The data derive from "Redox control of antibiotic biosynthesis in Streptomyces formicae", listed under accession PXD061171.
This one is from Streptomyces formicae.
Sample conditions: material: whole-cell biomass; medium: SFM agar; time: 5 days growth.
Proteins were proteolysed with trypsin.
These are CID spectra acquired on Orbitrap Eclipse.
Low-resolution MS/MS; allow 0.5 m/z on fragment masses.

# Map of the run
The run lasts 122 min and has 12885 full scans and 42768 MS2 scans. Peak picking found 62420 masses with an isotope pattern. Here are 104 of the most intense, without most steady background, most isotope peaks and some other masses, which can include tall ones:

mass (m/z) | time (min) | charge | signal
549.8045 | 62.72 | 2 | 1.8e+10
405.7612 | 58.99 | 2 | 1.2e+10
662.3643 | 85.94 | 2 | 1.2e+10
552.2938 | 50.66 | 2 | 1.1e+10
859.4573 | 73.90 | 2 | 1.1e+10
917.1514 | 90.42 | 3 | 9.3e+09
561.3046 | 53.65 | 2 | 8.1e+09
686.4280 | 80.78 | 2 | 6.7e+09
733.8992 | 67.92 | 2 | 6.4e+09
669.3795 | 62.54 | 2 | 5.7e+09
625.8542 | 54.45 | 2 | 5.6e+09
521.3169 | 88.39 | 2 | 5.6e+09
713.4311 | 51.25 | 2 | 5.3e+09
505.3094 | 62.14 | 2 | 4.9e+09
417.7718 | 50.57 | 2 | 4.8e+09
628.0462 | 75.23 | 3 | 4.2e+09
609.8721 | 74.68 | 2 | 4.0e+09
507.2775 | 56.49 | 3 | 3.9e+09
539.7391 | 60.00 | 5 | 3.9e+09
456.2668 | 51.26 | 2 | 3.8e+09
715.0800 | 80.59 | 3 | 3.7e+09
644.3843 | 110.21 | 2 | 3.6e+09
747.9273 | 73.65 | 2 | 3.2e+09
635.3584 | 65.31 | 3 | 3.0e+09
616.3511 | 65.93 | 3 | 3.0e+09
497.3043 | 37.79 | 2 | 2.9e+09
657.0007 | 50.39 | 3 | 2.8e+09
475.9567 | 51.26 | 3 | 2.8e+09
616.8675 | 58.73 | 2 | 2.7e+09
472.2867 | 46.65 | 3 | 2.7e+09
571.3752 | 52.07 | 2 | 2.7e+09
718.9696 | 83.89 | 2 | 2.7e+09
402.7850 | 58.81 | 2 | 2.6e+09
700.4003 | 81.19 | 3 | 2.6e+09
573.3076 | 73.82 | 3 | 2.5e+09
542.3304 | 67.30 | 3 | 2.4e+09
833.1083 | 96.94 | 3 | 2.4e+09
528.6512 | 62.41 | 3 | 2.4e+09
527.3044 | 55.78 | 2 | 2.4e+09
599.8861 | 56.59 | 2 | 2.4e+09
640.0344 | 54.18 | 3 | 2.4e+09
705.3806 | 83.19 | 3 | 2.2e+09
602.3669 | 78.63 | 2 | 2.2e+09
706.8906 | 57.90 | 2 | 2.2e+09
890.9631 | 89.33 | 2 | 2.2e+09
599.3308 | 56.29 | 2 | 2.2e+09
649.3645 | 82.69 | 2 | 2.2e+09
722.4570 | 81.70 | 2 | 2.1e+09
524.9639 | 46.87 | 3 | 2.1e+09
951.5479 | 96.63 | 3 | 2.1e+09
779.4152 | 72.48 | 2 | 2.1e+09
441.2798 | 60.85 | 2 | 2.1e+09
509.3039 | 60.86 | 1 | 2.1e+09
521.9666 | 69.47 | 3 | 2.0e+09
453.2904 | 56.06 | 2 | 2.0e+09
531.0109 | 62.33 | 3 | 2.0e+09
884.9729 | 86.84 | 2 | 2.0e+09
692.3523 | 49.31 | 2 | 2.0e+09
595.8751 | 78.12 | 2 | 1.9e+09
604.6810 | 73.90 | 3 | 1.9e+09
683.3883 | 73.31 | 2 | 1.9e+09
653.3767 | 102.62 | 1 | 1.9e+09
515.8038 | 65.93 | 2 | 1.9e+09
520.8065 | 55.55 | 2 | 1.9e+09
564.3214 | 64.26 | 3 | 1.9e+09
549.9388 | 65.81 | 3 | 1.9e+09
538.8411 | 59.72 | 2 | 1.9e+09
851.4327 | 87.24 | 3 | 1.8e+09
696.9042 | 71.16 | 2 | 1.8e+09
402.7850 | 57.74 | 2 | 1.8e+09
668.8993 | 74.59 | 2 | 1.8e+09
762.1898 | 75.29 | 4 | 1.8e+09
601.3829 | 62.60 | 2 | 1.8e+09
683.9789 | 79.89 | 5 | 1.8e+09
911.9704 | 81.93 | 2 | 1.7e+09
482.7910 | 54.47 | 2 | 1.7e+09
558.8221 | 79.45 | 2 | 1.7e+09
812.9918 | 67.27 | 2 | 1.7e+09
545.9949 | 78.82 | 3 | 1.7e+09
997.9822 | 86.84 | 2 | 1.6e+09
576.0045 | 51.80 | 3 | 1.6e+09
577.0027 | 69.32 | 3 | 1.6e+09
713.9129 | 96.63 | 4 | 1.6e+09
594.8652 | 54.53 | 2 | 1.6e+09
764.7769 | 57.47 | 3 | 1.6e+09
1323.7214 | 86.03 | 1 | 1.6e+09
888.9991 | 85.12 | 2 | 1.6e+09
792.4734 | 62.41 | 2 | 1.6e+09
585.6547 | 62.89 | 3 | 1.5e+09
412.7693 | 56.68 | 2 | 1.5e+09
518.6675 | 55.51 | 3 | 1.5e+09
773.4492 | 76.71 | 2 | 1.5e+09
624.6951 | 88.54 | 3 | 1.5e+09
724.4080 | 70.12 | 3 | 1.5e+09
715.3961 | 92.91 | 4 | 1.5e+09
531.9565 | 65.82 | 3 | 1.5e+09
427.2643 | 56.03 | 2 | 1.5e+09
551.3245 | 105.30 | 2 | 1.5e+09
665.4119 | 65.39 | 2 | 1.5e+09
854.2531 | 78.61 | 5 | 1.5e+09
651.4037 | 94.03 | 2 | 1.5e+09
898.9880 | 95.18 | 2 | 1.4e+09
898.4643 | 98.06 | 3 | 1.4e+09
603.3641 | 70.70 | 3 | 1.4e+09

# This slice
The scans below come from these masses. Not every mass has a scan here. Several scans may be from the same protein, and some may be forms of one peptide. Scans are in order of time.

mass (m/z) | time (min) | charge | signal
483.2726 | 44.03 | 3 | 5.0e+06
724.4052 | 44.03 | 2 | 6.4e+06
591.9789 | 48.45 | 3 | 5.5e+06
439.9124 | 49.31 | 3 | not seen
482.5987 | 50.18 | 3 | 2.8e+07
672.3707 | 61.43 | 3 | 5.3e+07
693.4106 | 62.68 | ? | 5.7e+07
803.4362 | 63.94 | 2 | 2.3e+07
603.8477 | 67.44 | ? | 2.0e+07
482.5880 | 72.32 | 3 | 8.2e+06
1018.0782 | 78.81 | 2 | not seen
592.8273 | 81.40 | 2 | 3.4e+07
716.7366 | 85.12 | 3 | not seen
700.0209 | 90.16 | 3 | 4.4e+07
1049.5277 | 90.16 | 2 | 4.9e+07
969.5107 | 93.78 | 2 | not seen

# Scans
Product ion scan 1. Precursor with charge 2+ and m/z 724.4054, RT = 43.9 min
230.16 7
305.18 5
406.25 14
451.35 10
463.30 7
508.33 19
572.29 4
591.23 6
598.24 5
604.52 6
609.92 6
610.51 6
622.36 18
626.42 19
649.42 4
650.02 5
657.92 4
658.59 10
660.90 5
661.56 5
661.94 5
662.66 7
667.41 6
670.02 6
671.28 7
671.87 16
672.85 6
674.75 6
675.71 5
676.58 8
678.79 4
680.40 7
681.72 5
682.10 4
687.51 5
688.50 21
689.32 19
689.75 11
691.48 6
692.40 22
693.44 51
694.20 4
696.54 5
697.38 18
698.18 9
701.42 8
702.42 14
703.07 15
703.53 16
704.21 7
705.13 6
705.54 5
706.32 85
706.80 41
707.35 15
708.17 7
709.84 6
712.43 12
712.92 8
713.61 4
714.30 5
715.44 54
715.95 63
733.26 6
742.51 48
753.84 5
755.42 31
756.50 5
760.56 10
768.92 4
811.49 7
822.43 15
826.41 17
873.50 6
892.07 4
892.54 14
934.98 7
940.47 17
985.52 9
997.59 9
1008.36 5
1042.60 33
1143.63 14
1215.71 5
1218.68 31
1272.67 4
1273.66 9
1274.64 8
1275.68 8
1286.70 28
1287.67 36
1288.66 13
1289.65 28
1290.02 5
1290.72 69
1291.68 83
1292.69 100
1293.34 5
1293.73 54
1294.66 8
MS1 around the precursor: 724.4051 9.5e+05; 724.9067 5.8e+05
Assignments: 406.25 b1; 451.35 y1; 463.30 b2; 508.33 y2; 622.36 y3; 626.42 b3; 693.44 y4; 715.44 precursor-H2O++; 755.42 b4; 756.50 b4 13C; 822.43 y5; 826.41 b5; 940.47 b6; 985.52 y6; 997.59 b7; 1042.60 y7
Best match: (tmtpro)-TGYEANGK(tmtpro) [99%]
Source protein: phospholipase C (KY5_5660, A0A291QGJ5)

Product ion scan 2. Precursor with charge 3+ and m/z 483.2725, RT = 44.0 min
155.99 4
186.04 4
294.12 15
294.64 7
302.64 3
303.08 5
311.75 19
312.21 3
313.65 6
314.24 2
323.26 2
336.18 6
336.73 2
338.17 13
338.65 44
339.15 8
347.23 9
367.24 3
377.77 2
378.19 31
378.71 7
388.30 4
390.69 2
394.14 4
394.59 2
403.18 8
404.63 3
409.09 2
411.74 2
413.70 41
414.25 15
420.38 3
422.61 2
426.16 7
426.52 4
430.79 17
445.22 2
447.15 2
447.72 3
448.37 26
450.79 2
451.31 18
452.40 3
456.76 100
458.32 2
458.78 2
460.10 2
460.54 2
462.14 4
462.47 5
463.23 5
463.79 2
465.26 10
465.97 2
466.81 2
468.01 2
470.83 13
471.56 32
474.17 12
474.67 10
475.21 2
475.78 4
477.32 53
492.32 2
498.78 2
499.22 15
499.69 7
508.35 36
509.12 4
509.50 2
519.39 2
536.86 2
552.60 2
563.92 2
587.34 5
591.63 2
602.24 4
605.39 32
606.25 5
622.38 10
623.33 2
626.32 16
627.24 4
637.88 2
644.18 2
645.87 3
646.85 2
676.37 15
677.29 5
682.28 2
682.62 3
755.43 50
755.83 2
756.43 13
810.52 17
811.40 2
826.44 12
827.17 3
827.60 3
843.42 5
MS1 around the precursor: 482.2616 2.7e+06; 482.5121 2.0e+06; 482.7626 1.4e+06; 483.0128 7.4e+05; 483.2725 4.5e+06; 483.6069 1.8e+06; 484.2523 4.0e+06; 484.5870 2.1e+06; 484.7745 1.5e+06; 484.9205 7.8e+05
The same neutral mass as scan 1, at another charge and at about the same time. Shared peaks include that scan's b2, b3, b4, b5, y1, y2 and y3.
Assignments: 311.75 y3++; 347.23 y4++; 378.19 b4++ or a1; 413.70 b5++; 451.31 y1; 452.40 y1 13C; 463.23 b2; 470.83 b6++; 477.32 precursor-H2O+++; 499.22 b7++; 508.35 y2; 605.39 y3-NH3; 606.25 y3-NH3 13C; 622.38 y3; 623.33 y3 13C; 626.32 b3; 627.24 b3 13C; 676.37 y4-NH3; 677.29 y4-NH3 13C; 755.43 b4; 826.44 b5
Best match: (tmtpro)-TGYEANGK(tmtpro) [99%]
Source protein: phospholipase C (KY5_5660, A0A291QGJ5)

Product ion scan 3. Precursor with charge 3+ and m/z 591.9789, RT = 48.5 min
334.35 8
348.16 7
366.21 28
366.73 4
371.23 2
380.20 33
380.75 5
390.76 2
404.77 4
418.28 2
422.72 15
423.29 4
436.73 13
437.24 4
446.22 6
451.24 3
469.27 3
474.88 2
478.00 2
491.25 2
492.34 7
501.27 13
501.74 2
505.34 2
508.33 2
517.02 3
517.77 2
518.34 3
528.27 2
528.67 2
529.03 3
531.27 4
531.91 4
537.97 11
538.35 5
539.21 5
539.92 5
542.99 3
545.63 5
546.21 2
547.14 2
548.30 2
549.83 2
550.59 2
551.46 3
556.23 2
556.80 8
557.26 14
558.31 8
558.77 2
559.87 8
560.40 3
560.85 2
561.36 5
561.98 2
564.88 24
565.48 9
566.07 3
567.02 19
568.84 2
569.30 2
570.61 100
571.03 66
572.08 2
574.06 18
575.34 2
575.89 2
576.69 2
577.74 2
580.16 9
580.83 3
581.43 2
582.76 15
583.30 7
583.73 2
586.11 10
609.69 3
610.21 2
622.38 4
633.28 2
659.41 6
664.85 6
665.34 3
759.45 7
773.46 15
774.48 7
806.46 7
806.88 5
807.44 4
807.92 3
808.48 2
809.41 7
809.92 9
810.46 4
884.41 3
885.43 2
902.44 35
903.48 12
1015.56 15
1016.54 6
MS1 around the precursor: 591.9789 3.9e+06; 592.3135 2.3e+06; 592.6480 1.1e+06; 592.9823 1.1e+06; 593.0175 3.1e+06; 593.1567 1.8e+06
Assignments: 380.20 b4++; 436.73 b5++; 446.22 y5; 501.27 b6++; 508.33 y10++; 537.97 b12+++; 565.48 b2; 567.02 b13+++; 586.11 precursor-H2O+++; 622.38 b3; 659.41 y7; 759.45 b4; 773.46 y8; 774.48 y8 13C; 902.44 y9; 903.48 y9 13C; 1015.56 y10; 1016.54 y10 13C
Best match: (tmtpro)-LM(ox)GHIENGRPSVSG [99%]
Source protein: phospholipase C (KY5_5660, A0A291QGJ5)

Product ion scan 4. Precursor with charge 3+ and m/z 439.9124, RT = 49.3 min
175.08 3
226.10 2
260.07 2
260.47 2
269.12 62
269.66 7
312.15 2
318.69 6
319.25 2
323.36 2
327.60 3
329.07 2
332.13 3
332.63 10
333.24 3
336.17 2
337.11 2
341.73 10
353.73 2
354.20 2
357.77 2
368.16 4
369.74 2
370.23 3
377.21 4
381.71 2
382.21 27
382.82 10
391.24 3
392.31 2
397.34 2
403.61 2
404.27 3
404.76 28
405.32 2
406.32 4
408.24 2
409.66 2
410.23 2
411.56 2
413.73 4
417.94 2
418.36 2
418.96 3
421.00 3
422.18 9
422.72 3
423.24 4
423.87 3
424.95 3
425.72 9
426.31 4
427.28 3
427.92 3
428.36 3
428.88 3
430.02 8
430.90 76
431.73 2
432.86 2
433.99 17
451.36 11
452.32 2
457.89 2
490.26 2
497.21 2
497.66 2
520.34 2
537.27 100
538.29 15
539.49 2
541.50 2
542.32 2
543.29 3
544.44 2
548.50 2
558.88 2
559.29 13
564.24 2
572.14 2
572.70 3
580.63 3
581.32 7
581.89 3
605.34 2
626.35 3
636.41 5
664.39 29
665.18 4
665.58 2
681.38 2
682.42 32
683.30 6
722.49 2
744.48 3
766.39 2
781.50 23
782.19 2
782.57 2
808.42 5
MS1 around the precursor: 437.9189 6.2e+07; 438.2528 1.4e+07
Assignments: 175.08 y1; 269.12 y4++; 312.15 y2; 318.69 y5++; 341.73 b3++; 382.21 b4-H2O++; 406.32 a1; 422.18 y3-H2O; 430.90 b5-H2O++; 537.27 y4; 538.29 y4 13C; 581.32 b2; 636.41 y5; 664.39 b3-H2O; 682.42 b3; 683.30 b3 13C; 781.50 b4
Best match: (tmtpro)-EFTVPQHR [99%]
Source protein: phospholipase C (KY5_5660, A0A291QGJ5)

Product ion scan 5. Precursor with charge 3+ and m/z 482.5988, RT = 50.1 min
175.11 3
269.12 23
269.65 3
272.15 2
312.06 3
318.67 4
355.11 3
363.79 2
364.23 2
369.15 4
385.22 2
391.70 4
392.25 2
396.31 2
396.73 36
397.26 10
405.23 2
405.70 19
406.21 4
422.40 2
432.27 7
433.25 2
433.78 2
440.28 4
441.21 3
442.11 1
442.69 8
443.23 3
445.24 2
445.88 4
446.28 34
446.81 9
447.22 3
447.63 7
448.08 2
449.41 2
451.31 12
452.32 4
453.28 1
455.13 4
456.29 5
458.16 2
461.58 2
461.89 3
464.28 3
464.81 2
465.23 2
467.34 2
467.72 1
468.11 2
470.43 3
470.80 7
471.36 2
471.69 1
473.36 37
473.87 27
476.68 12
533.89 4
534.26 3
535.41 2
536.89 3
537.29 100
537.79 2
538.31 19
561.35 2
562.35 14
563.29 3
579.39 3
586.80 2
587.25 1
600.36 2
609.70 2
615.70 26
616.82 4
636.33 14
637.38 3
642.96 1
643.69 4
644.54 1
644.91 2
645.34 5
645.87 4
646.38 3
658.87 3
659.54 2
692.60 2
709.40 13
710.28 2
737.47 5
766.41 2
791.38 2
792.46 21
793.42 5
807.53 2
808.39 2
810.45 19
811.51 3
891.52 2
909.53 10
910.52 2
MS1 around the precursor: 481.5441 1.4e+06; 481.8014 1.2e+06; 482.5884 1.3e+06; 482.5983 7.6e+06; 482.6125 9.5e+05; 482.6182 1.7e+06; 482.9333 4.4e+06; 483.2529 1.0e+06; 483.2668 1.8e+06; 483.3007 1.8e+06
Relative to scan 4, the neutral mass is about 128.06 Da heavier. Recurring here: that scan's y1, y4, y4++ and y5++. Moved by the same mass, divided by the ion's charge: that scan's b2 to 709.40 (b4 here), b3 to 810.45 (b5 here), b3++ to 405.70 (b5++ here), b4 to 909.53 (b6 here), y2 to 440.28 (y3 here).
Assignments: 175.11 y1; 269.12 y4++; 318.67 y5++; 396.73 b5-H2O++; 405.70 b5++; 440.28 y3; 446.28 b6-H2O++; 476.68 precursor-H2O+++; 537.29 y4; 562.35 b3; 563.29 b3 13C; 636.33 y5 or b9++; 709.40 b4; 710.28 b4 13C; 737.47 y6; 792.46 b5-H2O; 793.42 b5-H2O 13C; 810.45 b5; 811.51 b5 13C; 891.52 b6-H2O; 909.53 b6; 910.52 b6 13C
Best match: (tmtpro)-AGEFTVPQHR [99%]
Source protein: phospholipase C (KY5_5660, A0A291QGJ5)

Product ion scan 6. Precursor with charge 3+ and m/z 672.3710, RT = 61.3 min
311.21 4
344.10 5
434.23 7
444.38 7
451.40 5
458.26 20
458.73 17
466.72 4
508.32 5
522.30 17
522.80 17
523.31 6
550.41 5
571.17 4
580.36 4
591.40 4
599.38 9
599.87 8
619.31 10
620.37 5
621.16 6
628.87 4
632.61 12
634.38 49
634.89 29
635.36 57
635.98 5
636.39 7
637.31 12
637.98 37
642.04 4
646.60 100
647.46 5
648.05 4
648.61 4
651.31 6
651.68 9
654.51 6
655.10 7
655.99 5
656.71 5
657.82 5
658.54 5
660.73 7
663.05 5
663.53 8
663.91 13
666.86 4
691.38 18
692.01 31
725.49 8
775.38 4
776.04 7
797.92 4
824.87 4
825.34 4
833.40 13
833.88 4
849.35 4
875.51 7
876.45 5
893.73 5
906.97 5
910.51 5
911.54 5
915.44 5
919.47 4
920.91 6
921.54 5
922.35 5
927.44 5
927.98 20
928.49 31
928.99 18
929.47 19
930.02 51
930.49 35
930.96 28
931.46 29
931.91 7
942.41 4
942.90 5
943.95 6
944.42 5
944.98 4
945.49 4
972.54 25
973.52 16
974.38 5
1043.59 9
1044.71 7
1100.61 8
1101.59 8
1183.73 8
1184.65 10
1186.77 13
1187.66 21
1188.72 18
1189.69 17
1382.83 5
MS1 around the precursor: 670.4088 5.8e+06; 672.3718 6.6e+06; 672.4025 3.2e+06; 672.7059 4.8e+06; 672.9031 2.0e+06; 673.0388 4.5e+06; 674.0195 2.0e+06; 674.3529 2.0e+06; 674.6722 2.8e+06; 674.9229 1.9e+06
Assignments: 458.26 b5++; 522.30 b6++; 599.38 b8++; 634.38 y6; 634.89 b9++; 691.38 b10++; 875.51 y9; 876.45 y9 13C; 915.44 b5; 972.54 y10; 973.52 y10 13C; 1043.59 b6; 1044.71 b6 13C; 1100.61 y11
Best match: (tmtpro)-RPEVEQPGAIPAFSGR [99%]
Source protein: phospholipase C (KY5_5660, A0A291QGJ5)

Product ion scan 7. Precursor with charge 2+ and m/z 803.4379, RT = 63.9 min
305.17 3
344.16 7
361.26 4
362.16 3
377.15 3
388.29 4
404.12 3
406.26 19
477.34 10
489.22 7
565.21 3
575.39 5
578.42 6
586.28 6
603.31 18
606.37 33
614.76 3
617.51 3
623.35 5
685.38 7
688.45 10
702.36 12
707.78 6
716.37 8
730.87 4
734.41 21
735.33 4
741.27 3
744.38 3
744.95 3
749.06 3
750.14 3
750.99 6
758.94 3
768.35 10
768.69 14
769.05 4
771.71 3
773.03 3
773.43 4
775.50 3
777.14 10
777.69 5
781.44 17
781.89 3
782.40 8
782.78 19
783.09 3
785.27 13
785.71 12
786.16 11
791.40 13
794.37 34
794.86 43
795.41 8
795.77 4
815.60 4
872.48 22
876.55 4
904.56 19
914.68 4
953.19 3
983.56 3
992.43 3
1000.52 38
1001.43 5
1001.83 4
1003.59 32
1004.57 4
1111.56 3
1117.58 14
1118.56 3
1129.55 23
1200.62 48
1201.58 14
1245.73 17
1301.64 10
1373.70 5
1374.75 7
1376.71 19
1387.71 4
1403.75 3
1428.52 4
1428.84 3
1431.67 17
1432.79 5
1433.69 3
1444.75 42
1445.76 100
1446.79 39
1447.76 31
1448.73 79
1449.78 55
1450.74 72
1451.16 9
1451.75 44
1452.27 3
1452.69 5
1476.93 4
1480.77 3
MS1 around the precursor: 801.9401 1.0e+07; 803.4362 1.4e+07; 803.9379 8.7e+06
Assignments: 344.16 y2-NH3; 361.26 y2; 406.26 b1; 477.34 b2; 489.22 y3; 578.42 a3; 586.28 y4-NH3; 603.31 y4; 606.37 b3; 685.38 y5-NH3; 702.36 y5; 716.37 b4-H2O; 734.41 b4; 735.33 b4 13C; 773.43 b5-H2O; 791.40 b5; 794.86 precursor-H2O++; 815.60 y6; 872.48 y7; 876.55 a6; 904.56 b6; 983.56 y8-NH3; 1000.52 y8; 1001.43 y8 13C; 1003.59 b7; 1004.57 b7 13C; 1111.56 y9-H2O; 1117.58 b8; 1118.56 b8 13C; 1129.55 y9; 1200.62 y10; 1201.58 y10 13C; 1245.73 b9; 1403.75 a10; 1431.67 b10; 1432.79 b10 13C
Best match: (tmtpro)-TAEQGLVNQWR [99%]
Source protein: Transcriptional regulator, MarR family (KY5_0861c, A0A291Q2C6)

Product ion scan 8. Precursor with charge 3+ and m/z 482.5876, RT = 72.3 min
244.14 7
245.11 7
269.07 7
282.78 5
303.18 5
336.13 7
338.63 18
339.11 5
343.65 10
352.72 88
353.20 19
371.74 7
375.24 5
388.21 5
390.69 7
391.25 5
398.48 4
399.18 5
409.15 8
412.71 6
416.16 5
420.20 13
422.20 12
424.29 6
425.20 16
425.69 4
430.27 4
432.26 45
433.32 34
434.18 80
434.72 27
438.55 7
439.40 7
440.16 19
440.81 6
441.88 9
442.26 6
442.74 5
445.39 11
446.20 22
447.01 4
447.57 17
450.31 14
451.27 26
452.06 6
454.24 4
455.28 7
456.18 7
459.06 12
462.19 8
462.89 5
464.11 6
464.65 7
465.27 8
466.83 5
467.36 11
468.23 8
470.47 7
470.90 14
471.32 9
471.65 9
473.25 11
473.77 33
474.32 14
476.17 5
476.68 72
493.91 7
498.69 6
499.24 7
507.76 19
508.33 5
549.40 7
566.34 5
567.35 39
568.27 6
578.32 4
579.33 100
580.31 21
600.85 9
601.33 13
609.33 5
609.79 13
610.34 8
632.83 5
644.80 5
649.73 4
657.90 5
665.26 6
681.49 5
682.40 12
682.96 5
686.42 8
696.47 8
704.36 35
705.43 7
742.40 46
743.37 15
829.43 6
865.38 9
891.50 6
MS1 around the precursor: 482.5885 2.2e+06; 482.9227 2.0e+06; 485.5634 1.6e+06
Assignments: 352.72 b3++; 371.74 y6++; 375.24 y3; 424.29 a1; 425.20 b4-H2O++; 432.26 y4; 434.18 b4++; 440.16 y7++; 476.68 precursor-H2O+++; 507.76 b5++; 567.35 b2; 568.27 b2 13C; 579.33 y5; 580.31 y5 13C; 704.36 b3; 705.43 b3 13C; 742.40 y6; 743.37 y6 13C
Best match: (tmtpro)-FDHYFGSLR [99%]
Source protein: phospholipase C (KY5_5660, A0A291QGJ5)

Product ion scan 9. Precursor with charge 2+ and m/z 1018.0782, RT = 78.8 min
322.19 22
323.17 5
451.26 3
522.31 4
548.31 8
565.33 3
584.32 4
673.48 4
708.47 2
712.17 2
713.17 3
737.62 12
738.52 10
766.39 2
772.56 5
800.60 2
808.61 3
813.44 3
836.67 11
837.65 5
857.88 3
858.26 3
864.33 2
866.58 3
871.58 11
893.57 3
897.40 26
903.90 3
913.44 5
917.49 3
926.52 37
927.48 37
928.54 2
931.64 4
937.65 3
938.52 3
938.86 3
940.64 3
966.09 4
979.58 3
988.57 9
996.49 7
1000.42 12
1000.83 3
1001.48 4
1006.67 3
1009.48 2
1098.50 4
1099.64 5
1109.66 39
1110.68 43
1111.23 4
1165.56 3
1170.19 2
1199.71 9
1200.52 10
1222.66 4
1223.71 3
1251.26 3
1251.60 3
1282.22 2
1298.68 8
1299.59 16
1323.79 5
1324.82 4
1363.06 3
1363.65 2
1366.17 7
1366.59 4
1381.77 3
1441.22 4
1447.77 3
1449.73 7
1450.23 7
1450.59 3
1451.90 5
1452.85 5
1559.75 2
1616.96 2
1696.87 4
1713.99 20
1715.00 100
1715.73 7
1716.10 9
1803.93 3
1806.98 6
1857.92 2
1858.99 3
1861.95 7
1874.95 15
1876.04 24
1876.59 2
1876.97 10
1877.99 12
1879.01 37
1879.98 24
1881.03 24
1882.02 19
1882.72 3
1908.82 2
Assignments: 322.19 y2; 584.32 y4; 737.62 b1; 808.61 a2; 813.44 y7; 836.67 b2; 837.65 b2 13C; 926.52 y8; 937.65 b3; 1098.50 y10; 1109.66 b5; 1199.71 y11; 1222.66 b6; 1223.71 b6 13C; 1298.68 y12; 1323.79 b7; 1324.82 b7 13C; 1451.90 b9; 1452.85 b9 13C; 1696.87 b11-NH3; 1713.99 b11
Best match: (tmtpro)-K(tmtpro)VTGDLTGAFDFR [99%]
Source protein: phospholipase C (KY5_5660, A0A291QGJ5)

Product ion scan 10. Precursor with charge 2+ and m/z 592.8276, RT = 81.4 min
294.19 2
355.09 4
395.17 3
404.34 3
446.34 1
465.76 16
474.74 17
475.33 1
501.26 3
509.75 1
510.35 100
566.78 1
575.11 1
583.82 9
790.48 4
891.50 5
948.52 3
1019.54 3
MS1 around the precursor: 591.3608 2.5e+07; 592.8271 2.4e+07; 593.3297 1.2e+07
Assignments: 294.19 y3; 395.17 y4; 404.34 b1; 583.82 precursor-H2O++; 790.48 b5; 891.50 b6; 948.52 b7; 1019.54 b8
Best match: (tmtpro)-VTGDLTGAF [90%]
Source protein: phospholipase C (KY5_5660, A0A291QGJ5)

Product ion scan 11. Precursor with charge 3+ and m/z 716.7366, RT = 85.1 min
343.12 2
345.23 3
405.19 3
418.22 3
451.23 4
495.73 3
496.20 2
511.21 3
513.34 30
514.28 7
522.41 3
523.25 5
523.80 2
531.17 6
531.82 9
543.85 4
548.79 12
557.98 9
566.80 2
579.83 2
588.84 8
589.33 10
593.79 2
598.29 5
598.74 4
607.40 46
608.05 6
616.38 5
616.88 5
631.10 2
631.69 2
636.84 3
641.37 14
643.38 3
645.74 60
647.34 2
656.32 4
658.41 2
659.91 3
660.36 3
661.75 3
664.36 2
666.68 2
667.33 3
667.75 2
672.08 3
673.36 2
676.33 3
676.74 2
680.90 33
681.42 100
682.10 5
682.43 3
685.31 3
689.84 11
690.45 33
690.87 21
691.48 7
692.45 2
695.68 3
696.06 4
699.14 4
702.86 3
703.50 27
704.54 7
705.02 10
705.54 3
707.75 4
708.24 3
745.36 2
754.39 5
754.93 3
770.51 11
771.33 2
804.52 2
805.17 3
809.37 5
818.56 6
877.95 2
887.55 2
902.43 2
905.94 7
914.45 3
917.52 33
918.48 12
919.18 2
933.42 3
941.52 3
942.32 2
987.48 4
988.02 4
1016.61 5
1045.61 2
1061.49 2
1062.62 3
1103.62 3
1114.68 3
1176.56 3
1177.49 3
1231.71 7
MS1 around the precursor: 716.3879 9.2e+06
Assignments: 345.23 y3; 513.34 y5; 514.28 y5 13C; 557.98 b9-H2O++; 607.40 b10-H2O++; 641.37 y6; 680.90 b11-H2O++; 689.84 b11++; 703.50 b4; 704.54 b4 13C; 770.51 y7; 771.33 y7 13C; 887.55 b6; 917.52 y8; 918.48 y8 13C; 1016.61 y9; 1045.61 b8; 1103.62 y10; 1231.71 b10
Best match: (tmtpro)-AITLPSGTSVFEQPAGLR [99%]
Source protein: phospholipase C (KY5_5660, A0A291QGJ5)

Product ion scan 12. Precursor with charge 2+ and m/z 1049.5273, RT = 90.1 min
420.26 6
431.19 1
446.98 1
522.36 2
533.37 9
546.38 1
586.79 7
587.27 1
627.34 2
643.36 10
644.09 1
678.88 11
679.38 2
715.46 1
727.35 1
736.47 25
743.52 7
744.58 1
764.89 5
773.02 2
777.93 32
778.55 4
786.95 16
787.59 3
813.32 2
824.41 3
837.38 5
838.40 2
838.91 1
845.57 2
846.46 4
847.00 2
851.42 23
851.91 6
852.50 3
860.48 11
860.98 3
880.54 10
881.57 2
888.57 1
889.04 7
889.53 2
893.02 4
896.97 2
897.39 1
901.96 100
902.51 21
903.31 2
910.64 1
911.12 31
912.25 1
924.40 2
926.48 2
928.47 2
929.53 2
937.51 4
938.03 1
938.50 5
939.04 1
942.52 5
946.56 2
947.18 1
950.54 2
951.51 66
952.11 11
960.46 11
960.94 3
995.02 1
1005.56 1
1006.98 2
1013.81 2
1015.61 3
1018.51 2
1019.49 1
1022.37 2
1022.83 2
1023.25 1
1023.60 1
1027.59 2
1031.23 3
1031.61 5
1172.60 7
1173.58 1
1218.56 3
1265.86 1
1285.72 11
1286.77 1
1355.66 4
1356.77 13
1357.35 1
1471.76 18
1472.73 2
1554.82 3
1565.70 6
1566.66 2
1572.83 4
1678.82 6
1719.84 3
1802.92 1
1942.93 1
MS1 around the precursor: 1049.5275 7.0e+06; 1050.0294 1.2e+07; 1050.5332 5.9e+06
Assignments: 420.26 b1; 533.37 b2; 586.79 b7++; 627.34 y5; 643.36 b8++; 736.47 b10++; 743.52 b4; 744.58 b4 13C; 777.93 b11-H2O++; 786.95 b11++; 851.42 b12-H2O++; 860.48 b12++; 880.54 b5; 881.57 b5 13C; 901.96 b13-H2O++; 911.12 b13++; 951.51 b14-H2O++; 960.46 b14++; 1015.61 a6; 1172.60 b7; 1173.58 b7 13C; 1218.56 y10; 1285.72 b8; 1286.77 b8 13C; 1355.66 y11; 1356.77 b9; 1471.76 b10; 1472.73 b10 13C; 1554.82 b11-H2O; 1565.70 y13; 1566.66 y13 13C; 1572.83 b11; 1678.82 y14; 1719.84 b12
Best match: (tmtpro)-DIPLHYELADTFTVC(cam) [99%]
Source protein: phospholipase C (KY5_5660, A0A291QGJ5)

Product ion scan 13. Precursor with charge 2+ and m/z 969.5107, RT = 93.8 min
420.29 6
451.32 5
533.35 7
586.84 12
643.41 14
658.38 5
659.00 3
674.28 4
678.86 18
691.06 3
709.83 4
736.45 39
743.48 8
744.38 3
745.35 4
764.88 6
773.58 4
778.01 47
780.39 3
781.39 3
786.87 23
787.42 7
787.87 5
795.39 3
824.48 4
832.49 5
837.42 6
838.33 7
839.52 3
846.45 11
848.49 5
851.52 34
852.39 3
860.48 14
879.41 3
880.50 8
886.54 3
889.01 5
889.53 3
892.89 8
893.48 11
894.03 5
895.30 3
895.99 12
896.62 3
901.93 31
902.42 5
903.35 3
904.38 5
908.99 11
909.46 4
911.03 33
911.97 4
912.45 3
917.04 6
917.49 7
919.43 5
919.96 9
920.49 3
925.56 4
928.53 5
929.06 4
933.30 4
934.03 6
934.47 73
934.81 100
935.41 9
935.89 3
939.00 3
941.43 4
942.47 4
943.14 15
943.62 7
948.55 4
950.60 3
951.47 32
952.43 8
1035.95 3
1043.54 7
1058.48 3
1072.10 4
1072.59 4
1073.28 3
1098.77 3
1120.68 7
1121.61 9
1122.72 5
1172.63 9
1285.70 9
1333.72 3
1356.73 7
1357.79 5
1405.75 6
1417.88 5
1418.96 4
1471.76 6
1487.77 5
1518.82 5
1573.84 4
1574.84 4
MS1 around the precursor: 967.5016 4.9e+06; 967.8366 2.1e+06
Relative to scan 12, this peptide measures about 160.03 Da lighter. Recurring here: scan 12's b8, b8++, b9, b10, b10++, b11++, b12++ and b13++. Shifted by that mass: that scan's y10 to 1058.48 (y9 here), y13 to 1405.75 (y12 here), y14 to 1518.82 (y13 here).
Assignments: 420.29 b1; 533.35 b2; 586.84 b7++; 643.41 b8++; 678.86 b9++; 736.45 b10++; 743.48 b4; 744.38 b4 13C; 786.87 b11++; 860.48 b12++; 880.50 b5; 911.03 b13++; 1043.54 b6; 1058.48 y9; 1172.63 b7; 1285.70 b8; 1356.73 b9; 1357.79 b9 13C; 1405.75 y12; 1471.76 b10; 1518.82 y13
Best match: (tmtpro)-DIPLHYELADTFTV [99%]
Source protein: phospholipase C (KY5_5660, A0A291QGJ5)

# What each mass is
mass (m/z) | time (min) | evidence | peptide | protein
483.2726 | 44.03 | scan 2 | (tmtpro)-TGYEANGK(tmtpro) | phospholipase C (A0A291QGJ5)
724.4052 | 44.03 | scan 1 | (tmtpro)-TGYEANGK(tmtpro) | phospholipase C (A0A291QGJ5)
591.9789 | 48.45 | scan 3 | (tmtpro)-LM(ox)GHIENGRPSVSG | phospholipase C (A0A291QGJ5)
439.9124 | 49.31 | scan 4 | (tmtpro)-EFTVPQHR | phospholipase C (A0A291QGJ5)
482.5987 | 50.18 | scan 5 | (tmtpro)-AGEFTVPQHR | phospholipase C (A0A291QGJ5)
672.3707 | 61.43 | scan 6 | (tmtpro)-RPEVEQPGAIPAFSGR | phospholipase C (A0A291QGJ5)
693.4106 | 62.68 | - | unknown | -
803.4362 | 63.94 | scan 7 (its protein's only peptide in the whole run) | (tmtpro)-TAEQGLVNQWR | Transcriptional regulator, MarR family (A0A291Q2C6) (rests on one peptide)
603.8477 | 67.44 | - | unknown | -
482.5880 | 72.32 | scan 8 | (tmtpro)-FDHYFGSLR | phospholipase C (A0A291QGJ5)
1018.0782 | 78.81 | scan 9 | (tmtpro)-K(tmtpro)VTGDLTGAFDFR | phospholipase C (A0A291QGJ5)
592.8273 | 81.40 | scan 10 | (tmtpro)-VTGDLTGAF | phospholipase C (A0A291QGJ5)
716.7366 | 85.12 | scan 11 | (tmtpro)-AITLPSGTSVFEQPAGLR | phospholipase C (A0A291QGJ5)
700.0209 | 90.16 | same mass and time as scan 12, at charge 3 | (tmtpro)-DIPLHYELADTFTVC(cam) | phospholipase C (A0A291QGJ5)
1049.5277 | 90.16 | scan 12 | (tmtpro)-DIPLHYELADTFTVC(cam) | phospholipase C (A0A291QGJ5)
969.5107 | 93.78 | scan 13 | (tmtpro)-DIPLHYELADTFTV | phospholipase C (A0A291QGJ5)

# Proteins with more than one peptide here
- Scans 1, 2, 3, 4, 5, 6, 8, 9, 10, 11, 12 and 13: 11 peptides of phospholipase C (KY5_5660, A0A291QGJ5). These scans cover residues 65-73, 83-100, 159-173, 196-203, 468-480, 485-500, 560-569 and 699-712 of its 712 residues.